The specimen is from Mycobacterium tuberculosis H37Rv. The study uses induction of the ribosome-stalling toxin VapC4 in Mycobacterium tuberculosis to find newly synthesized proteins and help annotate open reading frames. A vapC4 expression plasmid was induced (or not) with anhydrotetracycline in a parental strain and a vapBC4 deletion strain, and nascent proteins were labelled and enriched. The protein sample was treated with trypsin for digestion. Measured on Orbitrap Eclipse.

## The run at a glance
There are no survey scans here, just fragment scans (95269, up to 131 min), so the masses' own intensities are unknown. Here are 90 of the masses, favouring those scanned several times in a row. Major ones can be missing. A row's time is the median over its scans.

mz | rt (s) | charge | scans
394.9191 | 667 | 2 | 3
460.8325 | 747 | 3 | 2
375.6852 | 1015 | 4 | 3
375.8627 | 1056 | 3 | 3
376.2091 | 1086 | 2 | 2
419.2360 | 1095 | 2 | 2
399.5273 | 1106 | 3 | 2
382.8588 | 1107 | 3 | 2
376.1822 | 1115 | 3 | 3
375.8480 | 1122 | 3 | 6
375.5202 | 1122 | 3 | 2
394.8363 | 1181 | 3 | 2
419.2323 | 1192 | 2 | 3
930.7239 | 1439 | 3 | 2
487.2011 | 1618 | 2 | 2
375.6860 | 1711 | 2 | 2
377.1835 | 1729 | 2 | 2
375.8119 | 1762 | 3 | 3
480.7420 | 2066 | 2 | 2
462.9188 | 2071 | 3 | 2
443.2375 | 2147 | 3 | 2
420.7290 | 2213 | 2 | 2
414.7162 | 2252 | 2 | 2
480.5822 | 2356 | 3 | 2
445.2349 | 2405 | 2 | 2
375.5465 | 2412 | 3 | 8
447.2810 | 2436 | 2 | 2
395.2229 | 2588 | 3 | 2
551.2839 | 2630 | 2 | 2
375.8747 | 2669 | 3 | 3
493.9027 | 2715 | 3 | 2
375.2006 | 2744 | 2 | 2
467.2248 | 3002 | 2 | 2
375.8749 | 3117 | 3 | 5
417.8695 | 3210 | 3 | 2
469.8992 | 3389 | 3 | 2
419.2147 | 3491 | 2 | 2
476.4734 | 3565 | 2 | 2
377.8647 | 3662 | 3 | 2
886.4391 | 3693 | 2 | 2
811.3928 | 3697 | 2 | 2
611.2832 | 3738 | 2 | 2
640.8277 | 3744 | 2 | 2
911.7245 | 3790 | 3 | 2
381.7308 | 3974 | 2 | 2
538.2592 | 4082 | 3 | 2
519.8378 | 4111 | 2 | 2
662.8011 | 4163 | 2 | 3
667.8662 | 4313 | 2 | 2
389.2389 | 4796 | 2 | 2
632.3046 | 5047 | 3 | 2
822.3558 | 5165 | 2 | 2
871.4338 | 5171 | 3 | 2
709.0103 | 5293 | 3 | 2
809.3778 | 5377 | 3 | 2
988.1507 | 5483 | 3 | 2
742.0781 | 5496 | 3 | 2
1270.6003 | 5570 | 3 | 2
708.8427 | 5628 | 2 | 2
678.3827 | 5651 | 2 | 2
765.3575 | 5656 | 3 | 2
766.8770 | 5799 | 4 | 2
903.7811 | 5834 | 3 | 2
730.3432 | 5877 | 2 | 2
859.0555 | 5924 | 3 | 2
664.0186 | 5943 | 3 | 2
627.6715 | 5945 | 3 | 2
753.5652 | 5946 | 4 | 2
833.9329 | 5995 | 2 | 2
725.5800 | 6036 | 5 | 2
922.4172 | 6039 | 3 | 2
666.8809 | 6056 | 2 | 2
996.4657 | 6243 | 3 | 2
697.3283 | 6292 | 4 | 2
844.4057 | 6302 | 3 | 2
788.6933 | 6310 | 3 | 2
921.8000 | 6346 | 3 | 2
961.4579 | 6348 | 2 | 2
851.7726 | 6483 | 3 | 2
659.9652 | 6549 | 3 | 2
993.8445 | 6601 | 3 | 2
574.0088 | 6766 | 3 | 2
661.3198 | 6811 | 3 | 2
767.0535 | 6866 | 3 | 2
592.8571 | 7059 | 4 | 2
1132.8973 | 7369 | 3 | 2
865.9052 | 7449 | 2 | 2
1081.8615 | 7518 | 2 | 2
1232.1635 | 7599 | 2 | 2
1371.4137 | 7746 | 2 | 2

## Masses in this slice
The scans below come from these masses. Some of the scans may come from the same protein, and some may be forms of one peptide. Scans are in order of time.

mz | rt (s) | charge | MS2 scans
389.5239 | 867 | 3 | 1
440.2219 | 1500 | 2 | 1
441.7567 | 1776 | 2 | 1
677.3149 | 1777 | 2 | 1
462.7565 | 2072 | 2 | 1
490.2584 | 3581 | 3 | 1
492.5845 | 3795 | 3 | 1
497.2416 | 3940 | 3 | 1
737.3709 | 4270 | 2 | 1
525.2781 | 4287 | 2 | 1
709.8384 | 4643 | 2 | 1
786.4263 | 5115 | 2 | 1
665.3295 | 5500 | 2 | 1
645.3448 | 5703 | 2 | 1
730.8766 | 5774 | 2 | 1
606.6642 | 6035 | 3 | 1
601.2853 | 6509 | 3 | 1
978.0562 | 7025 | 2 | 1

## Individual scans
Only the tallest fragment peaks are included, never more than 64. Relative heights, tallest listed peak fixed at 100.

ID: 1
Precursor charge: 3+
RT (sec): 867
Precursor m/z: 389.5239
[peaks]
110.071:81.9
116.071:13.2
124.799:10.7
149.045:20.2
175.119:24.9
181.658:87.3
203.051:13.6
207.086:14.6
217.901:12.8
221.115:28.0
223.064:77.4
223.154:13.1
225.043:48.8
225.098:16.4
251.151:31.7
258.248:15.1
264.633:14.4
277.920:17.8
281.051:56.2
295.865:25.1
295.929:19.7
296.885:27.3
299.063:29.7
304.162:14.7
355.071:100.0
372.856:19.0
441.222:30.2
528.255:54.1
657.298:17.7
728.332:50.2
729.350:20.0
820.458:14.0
Plausible peptides:
1. LHSTAESHER [secure, 99%]
From: ATP-dependent 6-phosphofructokinase (pfkA, P9WID7)
Peak labels: 110.071 -> Imm-H, 175.119 -> y1, 221.115 -> y3^2+, 223.154 -> a2, 251.151 -> b2, 264.633 -> y4^2+, 304.162 -> y2, 441.222 -> y3, 528.255 -> y4, 657.298 -> y5, 728.332 -> y6

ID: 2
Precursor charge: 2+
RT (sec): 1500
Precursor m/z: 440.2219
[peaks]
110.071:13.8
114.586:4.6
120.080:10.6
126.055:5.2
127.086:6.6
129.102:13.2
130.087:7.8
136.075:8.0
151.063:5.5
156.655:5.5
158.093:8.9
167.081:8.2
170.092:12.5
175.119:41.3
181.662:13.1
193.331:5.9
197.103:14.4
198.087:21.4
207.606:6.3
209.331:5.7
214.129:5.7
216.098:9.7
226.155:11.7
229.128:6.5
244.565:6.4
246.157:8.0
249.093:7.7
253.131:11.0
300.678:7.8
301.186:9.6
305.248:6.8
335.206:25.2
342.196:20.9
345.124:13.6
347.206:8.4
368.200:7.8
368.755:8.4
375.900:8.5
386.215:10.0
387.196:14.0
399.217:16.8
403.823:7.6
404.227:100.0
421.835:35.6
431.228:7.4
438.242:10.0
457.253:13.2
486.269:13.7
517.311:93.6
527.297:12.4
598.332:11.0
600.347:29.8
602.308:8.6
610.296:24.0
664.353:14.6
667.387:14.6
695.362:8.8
Plausible peptides:
1. GGTM(ox)LGTAR [secure, 99%]
From: ATP-dependent 6-phosphofructokinase (pfkA, P9WID7)
Peak labels: 158.093 -> y1-NH3, 175.119 -> y1, 198.087 -> b3-H2O, 216.098 -> b3, 229.128 -> y2-NH3, 246.157 -> y2, 249.093 -> internal-TM(ox), 345.124 -> b4-H2O, 347.206 -> y3, 386.215 -> y4-H2O, 387.196 -> y4-NH3, 404.227 -> y4, 517.311 -> y5, 600.347 -> y6-CH4SO, 664.353 -> y6

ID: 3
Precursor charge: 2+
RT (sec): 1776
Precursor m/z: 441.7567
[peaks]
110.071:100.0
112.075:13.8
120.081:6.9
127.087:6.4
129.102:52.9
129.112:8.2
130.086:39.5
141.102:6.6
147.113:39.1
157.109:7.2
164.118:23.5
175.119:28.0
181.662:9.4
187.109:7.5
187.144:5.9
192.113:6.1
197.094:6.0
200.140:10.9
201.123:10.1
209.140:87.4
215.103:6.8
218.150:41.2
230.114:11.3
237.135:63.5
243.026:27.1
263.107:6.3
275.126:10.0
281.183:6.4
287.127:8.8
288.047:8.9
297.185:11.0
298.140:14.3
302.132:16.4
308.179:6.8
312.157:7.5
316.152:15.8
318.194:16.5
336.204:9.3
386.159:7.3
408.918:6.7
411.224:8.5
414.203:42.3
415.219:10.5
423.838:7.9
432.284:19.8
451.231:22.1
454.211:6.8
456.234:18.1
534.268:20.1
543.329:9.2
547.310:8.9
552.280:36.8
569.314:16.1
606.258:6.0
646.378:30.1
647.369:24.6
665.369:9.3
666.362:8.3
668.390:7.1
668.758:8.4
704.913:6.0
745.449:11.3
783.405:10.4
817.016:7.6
Plausible peptides:
1. HVVDTLAK [secure, 99%]
From: 4-hydroxy-3-methylbut-2-enyl diphosphate reductase 2 (ispH2, P9WKG1)
Peak labels: 110.071 -> Imm-H, 129.102 -> y1-H2O, 130.086 -> y1-NH3, 147.113 -> y1, 187.109 -> internal-VD-CO, 200.140 -> y2-H2O, 201.123 -> y2-NH3, 209.140 -> a2, 215.103 -> internal-VD, 218.150 -> y2, 237.135 -> b2, 298.140 -> internal-VDT-H2O, 316.152 -> internal-VDT, 318.194 -> b3-H2O, 336.204 -> b3, 415.219 -> internal-VVDT, 432.284 -> y4, 451.231 -> b4, 534.268 -> b5-H2O, 547.310 -> y5, 552.280 -> b5, 646.378 -> y6, 665.369 -> b6, 745.449 -> y7

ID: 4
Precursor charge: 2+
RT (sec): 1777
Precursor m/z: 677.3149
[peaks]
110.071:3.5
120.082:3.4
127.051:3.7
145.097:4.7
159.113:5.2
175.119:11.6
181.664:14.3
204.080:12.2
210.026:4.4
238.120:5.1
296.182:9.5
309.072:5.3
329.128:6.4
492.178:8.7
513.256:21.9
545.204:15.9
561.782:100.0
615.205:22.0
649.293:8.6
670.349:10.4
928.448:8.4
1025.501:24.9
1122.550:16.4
Plausible peptides:
1. C(cam)APPGNSPTPAER [probable, 90%]
From: Type-5 uracil-DNA glycosylase (udgB, P9WM53)
Peak labels: 175.119 -> y1, 204.080 -> a2, 329.128 -> b3, 513.256 -> y10^2+, 561.782 -> y11^2+, 670.349 -> y6, 928.448 -> y9, 1025.501 -> y10, 1122.550 -> y11

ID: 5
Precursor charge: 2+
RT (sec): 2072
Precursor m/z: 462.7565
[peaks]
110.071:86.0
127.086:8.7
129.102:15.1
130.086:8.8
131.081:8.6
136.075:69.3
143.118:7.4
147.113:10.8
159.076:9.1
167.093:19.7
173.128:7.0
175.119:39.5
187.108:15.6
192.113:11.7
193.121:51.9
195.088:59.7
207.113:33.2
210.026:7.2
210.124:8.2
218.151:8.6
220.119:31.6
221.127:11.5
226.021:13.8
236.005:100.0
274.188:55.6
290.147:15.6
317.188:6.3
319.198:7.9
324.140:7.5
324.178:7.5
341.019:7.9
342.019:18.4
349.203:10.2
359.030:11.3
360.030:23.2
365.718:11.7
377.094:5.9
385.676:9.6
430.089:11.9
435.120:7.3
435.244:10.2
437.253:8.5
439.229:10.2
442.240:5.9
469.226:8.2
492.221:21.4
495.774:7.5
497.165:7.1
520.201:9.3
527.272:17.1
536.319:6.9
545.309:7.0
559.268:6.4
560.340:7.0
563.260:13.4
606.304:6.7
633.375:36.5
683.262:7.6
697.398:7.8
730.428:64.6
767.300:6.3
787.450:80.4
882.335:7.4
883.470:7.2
Plausible peptides:
1. HGPPVYVR [secure, 99%]
From: 4-hydroxy-3-methylbut-2-enyl diphosphate reductase 2 (ispH2, P9WKG1)
Peak labels: 110.071 -> Imm-H, 136.075 -> Imm-Y, 167.093 -> a2, 175.119 -> y1, 195.088 -> b2, 274.188 -> y2, 317.188 -> y5^2+, 365.718 -> y6^2+, 437.253 -> y3, 536.319 -> y4, 633.375 -> y5, 730.428 -> y6, 787.450 -> y7
Likely interfering peptide: TGLSM(ox)GEHAAVTAK, charge 3, m/z 463.57; its peaks: 147.113 -> y1, 159.076 -> b2, 218.151 -> y2, 319.198 -> y3, 560.340 -> y6, 697.398 -> y7, 883.470 -> y9

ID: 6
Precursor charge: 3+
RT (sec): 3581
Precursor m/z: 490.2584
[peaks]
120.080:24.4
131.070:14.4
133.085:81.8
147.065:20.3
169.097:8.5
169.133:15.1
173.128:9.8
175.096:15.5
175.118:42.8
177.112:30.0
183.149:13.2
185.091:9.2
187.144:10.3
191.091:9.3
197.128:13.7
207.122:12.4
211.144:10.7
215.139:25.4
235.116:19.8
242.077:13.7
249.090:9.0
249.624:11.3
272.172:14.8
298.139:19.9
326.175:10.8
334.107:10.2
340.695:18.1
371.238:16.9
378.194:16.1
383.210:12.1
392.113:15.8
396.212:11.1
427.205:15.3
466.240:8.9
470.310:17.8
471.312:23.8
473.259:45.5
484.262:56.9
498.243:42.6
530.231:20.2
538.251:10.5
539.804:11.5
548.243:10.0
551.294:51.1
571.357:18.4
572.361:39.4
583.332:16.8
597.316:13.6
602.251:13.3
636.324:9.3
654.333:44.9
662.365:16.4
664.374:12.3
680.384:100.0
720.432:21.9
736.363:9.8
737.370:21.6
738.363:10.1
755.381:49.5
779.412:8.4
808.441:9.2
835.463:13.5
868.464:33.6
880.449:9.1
Plausible peptides:
1. ADM(ox)LTLQPVTAHR [secure, 99%]
From: Molybdopterin molybdenumtransferase 2 (moaE2, P9WJQ5)
Peak labels: 175.118 -> y1, 334.107 -> b3, 340.695 -> y6^2+, 396.212 -> y7-NH3^2+, 484.262 -> y4, 530.231 -> b5-H2O, 548.243 -> b5, 583.332 -> y5, 680.384 -> y6, 808.441 -> y7
Likely interfering peptide: M(ox)EDPILTGVAHDR, charge 3, m/z 490.57; its peaks: 392.113 -> b3, 427.205 -> y3, 498.243 -> y4, 602.251 -> b5, 654.333 -> y6, 755.381 -> y7, 868.464 -> y8

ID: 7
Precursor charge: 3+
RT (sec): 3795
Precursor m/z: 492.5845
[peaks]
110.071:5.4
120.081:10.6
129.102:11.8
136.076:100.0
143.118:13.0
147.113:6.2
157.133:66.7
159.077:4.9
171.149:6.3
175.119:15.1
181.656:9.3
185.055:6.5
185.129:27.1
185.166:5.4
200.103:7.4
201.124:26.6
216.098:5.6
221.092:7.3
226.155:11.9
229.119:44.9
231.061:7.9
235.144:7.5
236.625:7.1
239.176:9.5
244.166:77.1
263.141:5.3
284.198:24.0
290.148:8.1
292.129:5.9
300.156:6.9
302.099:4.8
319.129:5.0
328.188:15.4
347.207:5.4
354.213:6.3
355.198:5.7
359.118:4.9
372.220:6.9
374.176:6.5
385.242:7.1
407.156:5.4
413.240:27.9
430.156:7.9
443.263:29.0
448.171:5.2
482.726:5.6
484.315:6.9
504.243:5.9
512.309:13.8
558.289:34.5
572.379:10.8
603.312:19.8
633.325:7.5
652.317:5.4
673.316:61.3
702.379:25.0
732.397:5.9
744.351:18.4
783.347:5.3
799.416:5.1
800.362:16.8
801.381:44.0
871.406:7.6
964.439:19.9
Plausible peptides:
1. ALVEVYGADDAQPK [secure, 99%]
From: Catalase-peroxidase (katG, P9WIE5)
Peak labels: 129.102 -> y1-H2O, 136.076 -> Imm-Y, 147.113 -> y1, 157.133 -> a2, 185.129 -> b2, 200.103 -> internal-AQ, 201.124 -> internal-VE-CO, 221.092 -> internal-YG, 226.155 -> y2-H2O, 229.119 -> internal-VE, 231.061 -> internal-DD, 235.144 -> internal-VY-CO, 244.166 -> y2, 263.141 -> internal-VY, 284.198 -> b3, 292.129 -> internal-YGA, 302.099 -> internal-ADD, 328.188 -> internal-VEV, 354.213 -> y3-H2O, 355.198 -> y3-NH3, 359.118 -> internal-GADD, 407.156 -> internal-YGAD, 413.240 -> b4, 430.156 -> internal-DDAQ, 443.263 -> y4, 482.726 -> y9^2+, 484.315 -> a5, 512.309 -> b5, 558.289 -> y5, 673.316 -> y6, 732.397 -> b7, 744.351 -> y7, 801.381 -> y8, 964.439 -> y9

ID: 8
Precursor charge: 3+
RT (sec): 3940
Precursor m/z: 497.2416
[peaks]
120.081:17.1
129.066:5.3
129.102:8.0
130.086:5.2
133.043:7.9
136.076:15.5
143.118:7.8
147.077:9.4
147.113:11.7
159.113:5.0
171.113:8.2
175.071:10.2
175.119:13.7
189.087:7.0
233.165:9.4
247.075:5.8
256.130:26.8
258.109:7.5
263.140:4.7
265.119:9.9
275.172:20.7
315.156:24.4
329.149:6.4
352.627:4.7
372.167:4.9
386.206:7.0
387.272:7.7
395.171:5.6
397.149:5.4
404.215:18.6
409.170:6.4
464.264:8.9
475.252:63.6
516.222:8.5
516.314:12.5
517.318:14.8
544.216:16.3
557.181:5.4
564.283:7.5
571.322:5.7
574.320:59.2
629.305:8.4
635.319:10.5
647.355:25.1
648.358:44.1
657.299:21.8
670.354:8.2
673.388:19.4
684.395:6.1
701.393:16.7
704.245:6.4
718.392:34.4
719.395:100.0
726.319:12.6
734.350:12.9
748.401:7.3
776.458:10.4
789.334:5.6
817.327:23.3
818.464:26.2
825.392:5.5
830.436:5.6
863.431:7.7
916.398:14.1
Plausible peptides:
1. GDSHFIC(cam)VVAEGAK [secure, 99%]
From: ATP-dependent 6-phosphofructokinase (pfkA, P9WID7)
Peak labels: 120.081 -> Imm-F, 129.102 -> y1-H2O, 130.086 -> y1-NH3, 133.043 -> Imm-C(cam), 147.113 -> y1, 258.109 -> internal-AEG, 275.172 -> y3, 329.149 -> b6^2+, 372.167 -> internal-SHF, 386.206 -> y4-H2O, 397.149 -> b4, 404.215 -> y4, 409.170 -> b7^2+, 475.252 -> y5, 516.222 -> a5, 544.216 -> b5, 574.320 -> y6, 629.305 -> a6, 657.299 -> b6, 673.388 -> y7, 789.334 -> a7, 817.327 -> b7, 916.398 -> b8

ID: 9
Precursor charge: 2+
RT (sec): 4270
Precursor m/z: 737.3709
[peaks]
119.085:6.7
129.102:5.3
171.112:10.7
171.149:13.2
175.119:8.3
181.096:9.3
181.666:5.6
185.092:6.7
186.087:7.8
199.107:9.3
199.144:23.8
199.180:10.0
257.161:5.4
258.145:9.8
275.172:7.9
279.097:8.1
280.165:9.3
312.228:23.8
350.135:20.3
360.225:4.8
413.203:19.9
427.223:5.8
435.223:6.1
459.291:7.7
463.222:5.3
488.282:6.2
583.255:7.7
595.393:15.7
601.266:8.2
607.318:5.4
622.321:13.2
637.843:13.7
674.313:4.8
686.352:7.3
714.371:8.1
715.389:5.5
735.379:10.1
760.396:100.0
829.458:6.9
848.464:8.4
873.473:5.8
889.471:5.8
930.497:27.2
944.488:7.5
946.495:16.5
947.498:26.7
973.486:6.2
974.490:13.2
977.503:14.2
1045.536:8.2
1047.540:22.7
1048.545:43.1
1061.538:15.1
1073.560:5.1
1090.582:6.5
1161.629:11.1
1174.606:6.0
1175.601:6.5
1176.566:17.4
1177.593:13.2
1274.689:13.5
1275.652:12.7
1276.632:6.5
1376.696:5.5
Plausible peptides:
1. PTVDMGIPGASVSSR [secure, 99%]
From: 4-hydroxy-3-methylbut-2-enyl diphosphate reductase 2 (ispH2, P9WKG1)
Peak labels: 171.112 -> a2, 175.119 -> y1, 181.096 -> b2-H2O, 199.107 -> b2, 258.145 -> internal-ASV, 280.165 -> b3-H2O, 413.203 -> b4, 583.255 -> b6-H2O, 601.266 -> b6, 760.396 -> y8, 873.473 -> y9, 930.497 -> y10, 1061.538 -> y11, 1176.566 -> y12, 1275.652 -> y13, 1376.696 -> y14

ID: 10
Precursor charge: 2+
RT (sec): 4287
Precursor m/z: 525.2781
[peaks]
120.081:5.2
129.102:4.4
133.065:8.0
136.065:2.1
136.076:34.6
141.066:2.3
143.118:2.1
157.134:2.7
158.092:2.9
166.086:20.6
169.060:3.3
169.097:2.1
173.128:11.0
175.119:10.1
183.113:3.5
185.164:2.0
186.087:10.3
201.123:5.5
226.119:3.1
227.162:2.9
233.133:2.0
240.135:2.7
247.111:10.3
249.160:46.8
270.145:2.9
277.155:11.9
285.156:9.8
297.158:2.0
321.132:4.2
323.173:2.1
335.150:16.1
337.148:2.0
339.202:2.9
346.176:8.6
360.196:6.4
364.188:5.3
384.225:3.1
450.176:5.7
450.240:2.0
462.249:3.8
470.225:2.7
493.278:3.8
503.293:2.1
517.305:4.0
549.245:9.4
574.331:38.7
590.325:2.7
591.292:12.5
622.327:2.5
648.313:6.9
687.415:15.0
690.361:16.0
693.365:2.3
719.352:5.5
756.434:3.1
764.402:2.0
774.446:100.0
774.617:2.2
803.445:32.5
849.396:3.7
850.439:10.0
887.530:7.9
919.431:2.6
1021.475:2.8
Plausible peptides:
1. VM(ox)LVEVMGR [secure, 99%]
From: ATP-dependent 6-phosphofructokinase (pfkA, P9WID7)
Peak labels: 158.092 -> y1-NH3, 175.119 -> y1, 183.113 -> b2-CH4SO, 247.111 -> b2, 360.196 -> b3, 462.249 -> y4, 493.278 -> parent-CH4SO^2+, 591.292 -> y5, 690.361 -> y6, 803.445 -> y7
Likely interfering peptide: ANVVPATAEAVVDC(cam)R, charge 3, m/z 524.60; its peaks: 186.087 -> b2, 285.156 -> b3, 335.150 -> y2, 384.225 -> b4, 450.176 -> y3, 549.245 -> y4, 648.313 -> y5, 719.352 -> y6, 919.431 -> y8

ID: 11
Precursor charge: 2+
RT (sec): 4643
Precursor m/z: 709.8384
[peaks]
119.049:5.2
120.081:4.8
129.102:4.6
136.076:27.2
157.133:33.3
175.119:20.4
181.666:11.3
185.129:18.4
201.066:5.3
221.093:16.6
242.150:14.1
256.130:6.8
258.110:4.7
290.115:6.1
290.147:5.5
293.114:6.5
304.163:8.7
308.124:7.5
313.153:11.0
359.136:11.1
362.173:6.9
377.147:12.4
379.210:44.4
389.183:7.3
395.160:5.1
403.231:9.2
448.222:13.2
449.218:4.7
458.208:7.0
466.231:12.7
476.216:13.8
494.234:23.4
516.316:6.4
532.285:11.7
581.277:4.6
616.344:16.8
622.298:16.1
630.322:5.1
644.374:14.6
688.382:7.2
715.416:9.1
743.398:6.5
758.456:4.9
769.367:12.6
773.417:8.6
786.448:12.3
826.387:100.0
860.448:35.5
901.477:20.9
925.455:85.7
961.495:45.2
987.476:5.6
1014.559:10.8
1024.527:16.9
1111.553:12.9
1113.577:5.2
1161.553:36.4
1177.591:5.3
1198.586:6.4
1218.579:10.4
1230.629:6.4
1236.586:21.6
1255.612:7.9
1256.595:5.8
Plausible peptides:
1. YGSSVVGFQN(deam)GFR [secure, 99%]
From: ATP-dependent 6-phosphofructokinase (pfkA, P9WID7)
Peak labels: 120.081 -> Imm-F, 136.076 -> Imm-Y, 175.119 -> y1, 221.093 -> b2, 290.115 -> b3-H2O, 308.124 -> b3, 377.147 -> b4-H2O, 379.210 -> y3, 395.160 -> b4, 476.216 -> b5-H2O, 494.234 -> y4, 622.298 -> y5, 769.367 -> y6, 826.387 -> y7, 925.455 -> b9, 1024.527 -> y9, 1111.553 -> y10, 1198.586 -> y11, 1255.612 -> y12

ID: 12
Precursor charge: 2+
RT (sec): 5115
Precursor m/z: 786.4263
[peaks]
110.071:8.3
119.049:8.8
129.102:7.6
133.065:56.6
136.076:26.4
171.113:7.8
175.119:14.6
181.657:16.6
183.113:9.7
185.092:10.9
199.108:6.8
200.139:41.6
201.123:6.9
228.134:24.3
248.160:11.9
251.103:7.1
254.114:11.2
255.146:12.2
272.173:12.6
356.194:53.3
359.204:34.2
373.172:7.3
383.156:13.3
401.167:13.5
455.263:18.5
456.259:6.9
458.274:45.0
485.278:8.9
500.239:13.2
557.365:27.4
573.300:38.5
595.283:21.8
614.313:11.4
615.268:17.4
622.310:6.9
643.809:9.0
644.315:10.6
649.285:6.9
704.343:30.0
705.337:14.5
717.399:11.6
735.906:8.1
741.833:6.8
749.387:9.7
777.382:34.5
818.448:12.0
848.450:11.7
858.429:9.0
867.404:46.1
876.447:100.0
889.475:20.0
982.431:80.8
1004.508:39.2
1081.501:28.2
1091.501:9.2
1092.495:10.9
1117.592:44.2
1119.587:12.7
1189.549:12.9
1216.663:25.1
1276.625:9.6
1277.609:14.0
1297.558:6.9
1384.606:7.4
Plausible peptides:
1. NLQVIDATC(cam)PLVTK [secure, 99%]
From: 4-hydroxy-3-methylbut-2-enyl diphosphate reductase 2 (ispH2, P9WKG1)
Peak labels: 129.102 -> y1-H2O, 200.139 -> a2, 228.134 -> b2, 248.160 -> y2, 356.194 -> b3, 455.263 -> b4, 557.365 -> y5, 717.399 -> y6, 818.448 -> y7, 889.475 -> y8, 1004.508 -> y9, 1117.592 -> y10, 1216.663 -> y11
Likely interfering peptide: KAGEVEYVPSSEVDYMDVSPR, charge 3, m/z 786.37; its peaks: 175.119 -> y1, 272.173 -> y2, 359.204 -> y3, 458.274 -> y4, 573.300 -> y5, 614.313 -> b6, 704.343 -> y6, 777.382 -> b7, 867.404 -> y7, 876.447 -> b8, 982.431 -> y8, 1081.501 -> y9, 1384.606 -> y12

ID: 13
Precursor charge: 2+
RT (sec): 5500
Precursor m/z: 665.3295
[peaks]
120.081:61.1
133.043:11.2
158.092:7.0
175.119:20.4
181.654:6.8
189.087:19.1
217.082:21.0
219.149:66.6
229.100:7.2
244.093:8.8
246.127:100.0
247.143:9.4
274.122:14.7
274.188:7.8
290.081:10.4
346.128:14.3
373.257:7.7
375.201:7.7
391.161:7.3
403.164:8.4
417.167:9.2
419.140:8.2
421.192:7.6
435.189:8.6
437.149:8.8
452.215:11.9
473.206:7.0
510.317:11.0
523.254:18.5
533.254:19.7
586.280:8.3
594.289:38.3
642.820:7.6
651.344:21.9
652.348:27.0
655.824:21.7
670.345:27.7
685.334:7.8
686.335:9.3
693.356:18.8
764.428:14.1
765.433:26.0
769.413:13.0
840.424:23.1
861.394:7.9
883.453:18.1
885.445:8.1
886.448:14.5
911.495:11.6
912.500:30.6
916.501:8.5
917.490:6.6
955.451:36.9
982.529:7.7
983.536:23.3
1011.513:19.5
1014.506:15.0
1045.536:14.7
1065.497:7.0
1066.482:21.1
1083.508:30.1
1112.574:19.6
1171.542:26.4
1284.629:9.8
Plausible peptides:
1. FVQDFVAAW(kyn)DK [probable, 90%]
From: Catalase-peroxidase (katG, P9WIE5)
Peak labels: 120.081 -> Imm-F, 219.149 -> a2, 247.143 -> b2, 375.201 -> b3, 391.161 -> internal-QDF, 435.189 -> y3-NH3, 452.215 -> y3, 473.206 -> b4-NH3, 523.254 -> y4, 533.254 -> y9-H2O^2+, 594.289 -> y5, 693.356 -> y6, 840.424 -> y7, 955.451 -> y8, 1065.497 -> y9-H2O, 1066.482 -> y9-NH3, 1083.508 -> y9

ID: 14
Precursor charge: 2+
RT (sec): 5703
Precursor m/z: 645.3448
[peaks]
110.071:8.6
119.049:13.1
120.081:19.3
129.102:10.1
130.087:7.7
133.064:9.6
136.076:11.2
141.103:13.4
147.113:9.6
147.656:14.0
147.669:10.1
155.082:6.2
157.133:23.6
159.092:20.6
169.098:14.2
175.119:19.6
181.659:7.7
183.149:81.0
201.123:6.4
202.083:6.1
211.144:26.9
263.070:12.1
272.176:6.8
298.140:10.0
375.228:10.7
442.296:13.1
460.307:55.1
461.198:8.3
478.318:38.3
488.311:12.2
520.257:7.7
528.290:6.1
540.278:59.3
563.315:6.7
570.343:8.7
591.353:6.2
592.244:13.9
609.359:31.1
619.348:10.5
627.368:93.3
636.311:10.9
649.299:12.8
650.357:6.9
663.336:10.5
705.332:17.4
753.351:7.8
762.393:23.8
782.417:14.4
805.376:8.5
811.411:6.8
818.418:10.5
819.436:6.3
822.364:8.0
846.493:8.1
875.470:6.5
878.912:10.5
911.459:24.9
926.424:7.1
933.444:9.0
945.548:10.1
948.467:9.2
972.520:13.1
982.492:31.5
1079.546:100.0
Plausible peptides:
1. PLPAEYMLLDK [secure, 99%]
From: Catalase-peroxidase (katG, P9WIE5)
Peak labels: 129.102 -> y1-H2O, 130.087 -> y1-NH3, 136.076 -> Imm-Y, 147.113 -> y1, 183.149 -> a2, 211.144 -> b2, 298.140 -> internal-PAE, 375.228 -> y3, 488.311 -> y4, 540.278 -> y9^2+, 592.244 -> internal-PAEYM, 619.348 -> y5, 705.332 -> internal-PAEYML, 782.417 -> y6, 911.459 -> y7, 982.492 -> y8, 1079.546 -> y9

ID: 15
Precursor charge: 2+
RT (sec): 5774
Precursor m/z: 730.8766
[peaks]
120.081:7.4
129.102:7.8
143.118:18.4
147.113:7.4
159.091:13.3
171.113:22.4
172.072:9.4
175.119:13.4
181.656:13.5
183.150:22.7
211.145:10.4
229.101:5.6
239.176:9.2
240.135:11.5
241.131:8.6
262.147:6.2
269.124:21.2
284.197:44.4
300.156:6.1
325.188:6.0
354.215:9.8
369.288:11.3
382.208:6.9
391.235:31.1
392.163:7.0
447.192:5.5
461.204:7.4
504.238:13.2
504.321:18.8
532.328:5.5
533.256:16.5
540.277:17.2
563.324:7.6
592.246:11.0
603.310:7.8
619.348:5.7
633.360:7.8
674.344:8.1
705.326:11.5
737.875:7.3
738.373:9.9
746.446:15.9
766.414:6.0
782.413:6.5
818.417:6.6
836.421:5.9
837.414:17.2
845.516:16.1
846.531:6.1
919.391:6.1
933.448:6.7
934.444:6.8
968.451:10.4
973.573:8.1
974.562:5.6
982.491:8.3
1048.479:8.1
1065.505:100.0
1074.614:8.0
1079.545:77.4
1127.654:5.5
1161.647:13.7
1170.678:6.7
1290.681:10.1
Compared with scan 14, the neutral mass is about 171.06 Da heavier. Shared peaks include scan 14's y1, y5, y6, y8, y9 and y9^2+. Moved by the same mass: scan 14's b2 to 382.208 (b4 here).
Plausible peptides:
1. GNPLPAEYMLLDK [secure, 99%]
From: Catalase-peroxidase (katG, P9WIE5)
Peak labels: 129.102 -> y1-H2O, 147.113 -> y1, 172.072 -> b2, 241.131 -> a3, 269.124 -> b3, 354.215 -> a4, 382.208 -> b4, 540.277 -> y9^2+, 619.348 -> y5, 782.413 -> y6, 982.491 -> y8, 1079.545 -> y9

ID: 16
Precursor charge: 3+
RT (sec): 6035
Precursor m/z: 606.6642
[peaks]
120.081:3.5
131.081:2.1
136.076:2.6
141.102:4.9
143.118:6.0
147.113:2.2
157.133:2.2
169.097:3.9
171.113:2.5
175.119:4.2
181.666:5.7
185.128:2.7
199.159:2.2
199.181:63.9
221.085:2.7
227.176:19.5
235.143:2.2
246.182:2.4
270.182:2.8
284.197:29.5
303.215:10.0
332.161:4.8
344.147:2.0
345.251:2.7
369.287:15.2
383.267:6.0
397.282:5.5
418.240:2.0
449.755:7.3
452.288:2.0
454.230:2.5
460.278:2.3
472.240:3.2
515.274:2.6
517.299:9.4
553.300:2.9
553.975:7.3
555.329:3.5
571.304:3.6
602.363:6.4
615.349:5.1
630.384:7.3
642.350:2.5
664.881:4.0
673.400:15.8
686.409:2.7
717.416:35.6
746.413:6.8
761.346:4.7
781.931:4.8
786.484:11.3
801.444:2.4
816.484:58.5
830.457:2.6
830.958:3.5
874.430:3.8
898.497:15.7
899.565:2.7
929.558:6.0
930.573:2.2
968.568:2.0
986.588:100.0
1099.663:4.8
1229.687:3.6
Plausible peptides:
1. ASPAYVSDQLLAALDKR [probable, 90%]
From: Lipase LipV (lipV, L0TC47)
Peak labels: 131.081 -> a2, 136.076 -> Imm-Y, 175.119 -> y1, 303.215 -> y2, 418.240 -> y3, 553.975 -> y15^3+, 602.363 -> y5, 615.349 -> y11^2+, 664.881 -> y12^2+, 673.400 -> y6, 746.413 -> y13^2+, 781.931 -> y14^2+, 786.484 -> y7, 830.457 -> y15^2+, 830.958 -> y15^2+ M+1, 899.565 -> y8, 1229.687 -> y11
Likely interfering peptide: LIGIVSIGDVVK, charge 2, m/z 606.88; its peaks: 147.113 -> y1, 227.176 -> b2, 246.182 -> y2, 284.197 -> b3, 345.251 -> y3, 397.282 -> b4, 460.278 -> y4, 517.299 -> y5, 630.384 -> y6, 717.416 -> y7, 816.484 -> y8, 986.588 -> y10

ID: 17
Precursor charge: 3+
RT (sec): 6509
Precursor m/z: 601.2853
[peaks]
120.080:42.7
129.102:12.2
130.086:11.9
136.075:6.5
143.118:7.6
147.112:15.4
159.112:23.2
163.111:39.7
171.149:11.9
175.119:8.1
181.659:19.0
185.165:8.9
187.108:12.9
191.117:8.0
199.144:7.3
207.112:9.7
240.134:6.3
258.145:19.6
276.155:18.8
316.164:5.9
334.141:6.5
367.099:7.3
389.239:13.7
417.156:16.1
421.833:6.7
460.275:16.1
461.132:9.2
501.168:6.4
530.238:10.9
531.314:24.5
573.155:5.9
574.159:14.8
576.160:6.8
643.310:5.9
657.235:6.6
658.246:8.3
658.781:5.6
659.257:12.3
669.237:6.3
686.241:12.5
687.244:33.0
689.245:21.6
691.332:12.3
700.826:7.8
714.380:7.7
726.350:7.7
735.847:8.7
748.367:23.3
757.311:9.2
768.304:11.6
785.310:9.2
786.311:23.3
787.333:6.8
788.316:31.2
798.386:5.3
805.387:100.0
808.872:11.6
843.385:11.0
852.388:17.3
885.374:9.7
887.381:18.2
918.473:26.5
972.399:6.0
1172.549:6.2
Plausible peptides:
1. VSFADLVVLGGC(cam)AAIEK and an iron(III) ion in place of three protons (+52.911 Da), position not fixed by the fragments [probable, 90%]
From: Catalase-peroxidase (katG, P9WIE5)
Peak labels: 120.080 -> Imm-F, 129.102 -> y1-H2O, 130.086 -> y1-NH3, 147.112 -> y1, 159.112 -> a2, 171.149 -> internal-VV-CO, 187.108 -> b2, 199.144 -> internal-VV, 258.145 -> y2-H2O, 276.155 -> y2, 316.164 -> b3-H2O, 389.239 -> y3, 460.275 -> y4, 531.314 -> y5, 573.155 -> b5, 686.241 -> b6, 748.367 -> y7, 757.311 -> a7, 785.310 -> b7, 805.387 -> y8, 843.385 -> y16-NH3^2+, 918.473 -> y9

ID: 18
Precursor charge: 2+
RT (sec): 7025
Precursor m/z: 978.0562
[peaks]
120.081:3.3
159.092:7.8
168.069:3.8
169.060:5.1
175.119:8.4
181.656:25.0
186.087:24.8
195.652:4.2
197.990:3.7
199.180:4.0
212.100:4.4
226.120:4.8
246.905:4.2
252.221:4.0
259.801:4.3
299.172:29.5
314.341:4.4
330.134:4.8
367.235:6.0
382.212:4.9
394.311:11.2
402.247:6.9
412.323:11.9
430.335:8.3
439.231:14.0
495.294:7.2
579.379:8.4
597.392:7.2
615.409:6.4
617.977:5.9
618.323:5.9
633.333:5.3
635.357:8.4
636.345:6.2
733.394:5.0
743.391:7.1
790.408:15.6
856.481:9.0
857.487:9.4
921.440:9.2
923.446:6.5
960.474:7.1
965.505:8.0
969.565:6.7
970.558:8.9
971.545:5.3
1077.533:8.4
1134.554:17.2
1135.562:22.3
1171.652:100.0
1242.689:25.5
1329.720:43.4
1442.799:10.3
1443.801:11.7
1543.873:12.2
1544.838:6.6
Plausible peptides:
1. ANLLTLSAPEMTVLVGGLR [secure, 99%]
From: Catalase-peroxidase (katG, P9WIE5)
Peak labels: 169.060 -> b2-NH3, 175.119 -> y1, 186.087 -> b2, 299.172 -> b3, 402.247 -> y4, 495.294 -> b5-H2O, 1171.652 -> y11, 1242.689 -> y12, 1329.720 -> y13, 1442.799 -> y14, 1443.801 -> y14 M+1

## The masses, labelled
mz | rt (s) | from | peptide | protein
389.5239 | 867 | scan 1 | LHSTAESHER | pfkA
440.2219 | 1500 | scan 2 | GGTM(ox)LGTAR | pfkA
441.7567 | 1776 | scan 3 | HVVDTLAK | ispH2
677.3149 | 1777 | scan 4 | C(cam)APPGNSPTPAER | udgB
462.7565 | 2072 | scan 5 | HGPPVYVR | ispH2
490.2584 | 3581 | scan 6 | ADM(ox)LTLQPVTAHR | moaE2
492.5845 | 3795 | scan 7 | ALVEVYGADDAQPK | katG
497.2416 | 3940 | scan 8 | GDSHFIC(cam)VVAEGAK | pfkA
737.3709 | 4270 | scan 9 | PTVDMGIPGASVSSR | ispH2
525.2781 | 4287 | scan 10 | VM(ox)LVEVMGR | pfkA
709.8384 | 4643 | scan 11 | YGSSVVGFQN(deam)GFR | pfkA
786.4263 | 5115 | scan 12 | NLQVIDATC(cam)PLVTK | ispH2
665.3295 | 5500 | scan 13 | FVQDFVAAW(kyn)DK | katG
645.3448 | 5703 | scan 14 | PLPAEYMLLDK | katG
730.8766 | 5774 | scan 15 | GNPLPAEYMLLDK | katG
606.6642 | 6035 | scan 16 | ASPAYVSDQLLAALDKR | lipV
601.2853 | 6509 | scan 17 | VSFADLVVLGGC(cam)AAIEK with an iron(III) ion in place of three protons (+52.911 Da); the site is not settled | katG
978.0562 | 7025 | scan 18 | ANLLTLSAPEMTVLVGGLR | katG

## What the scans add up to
- Scans 1, 2, 8, 10 and 11: 5 peptides of ATP-dependent 6-phosphofructokinase (pfkA, P9WID7). These scans cover residues 30-42, 65-73, 154-172 and 213-226 of its 343 residues.
- Scans 3, 5, 9 and 12: 4 peptides of 4-hydroxy-3-methylbut-2-enyl diphosphate reductase 2 (ispH2, P9WKG1). These scans cover residues 3-17, 54-61, 69-76 and 113-126 of its 335 residues.
- Scans 7, 13, 14, 15, 17 and 18: 6 peptides of Catalase-peroxidase (katG, P9WIE5). These scans cover residues 538-554, 601-632 and 706-730 of its 740 residues.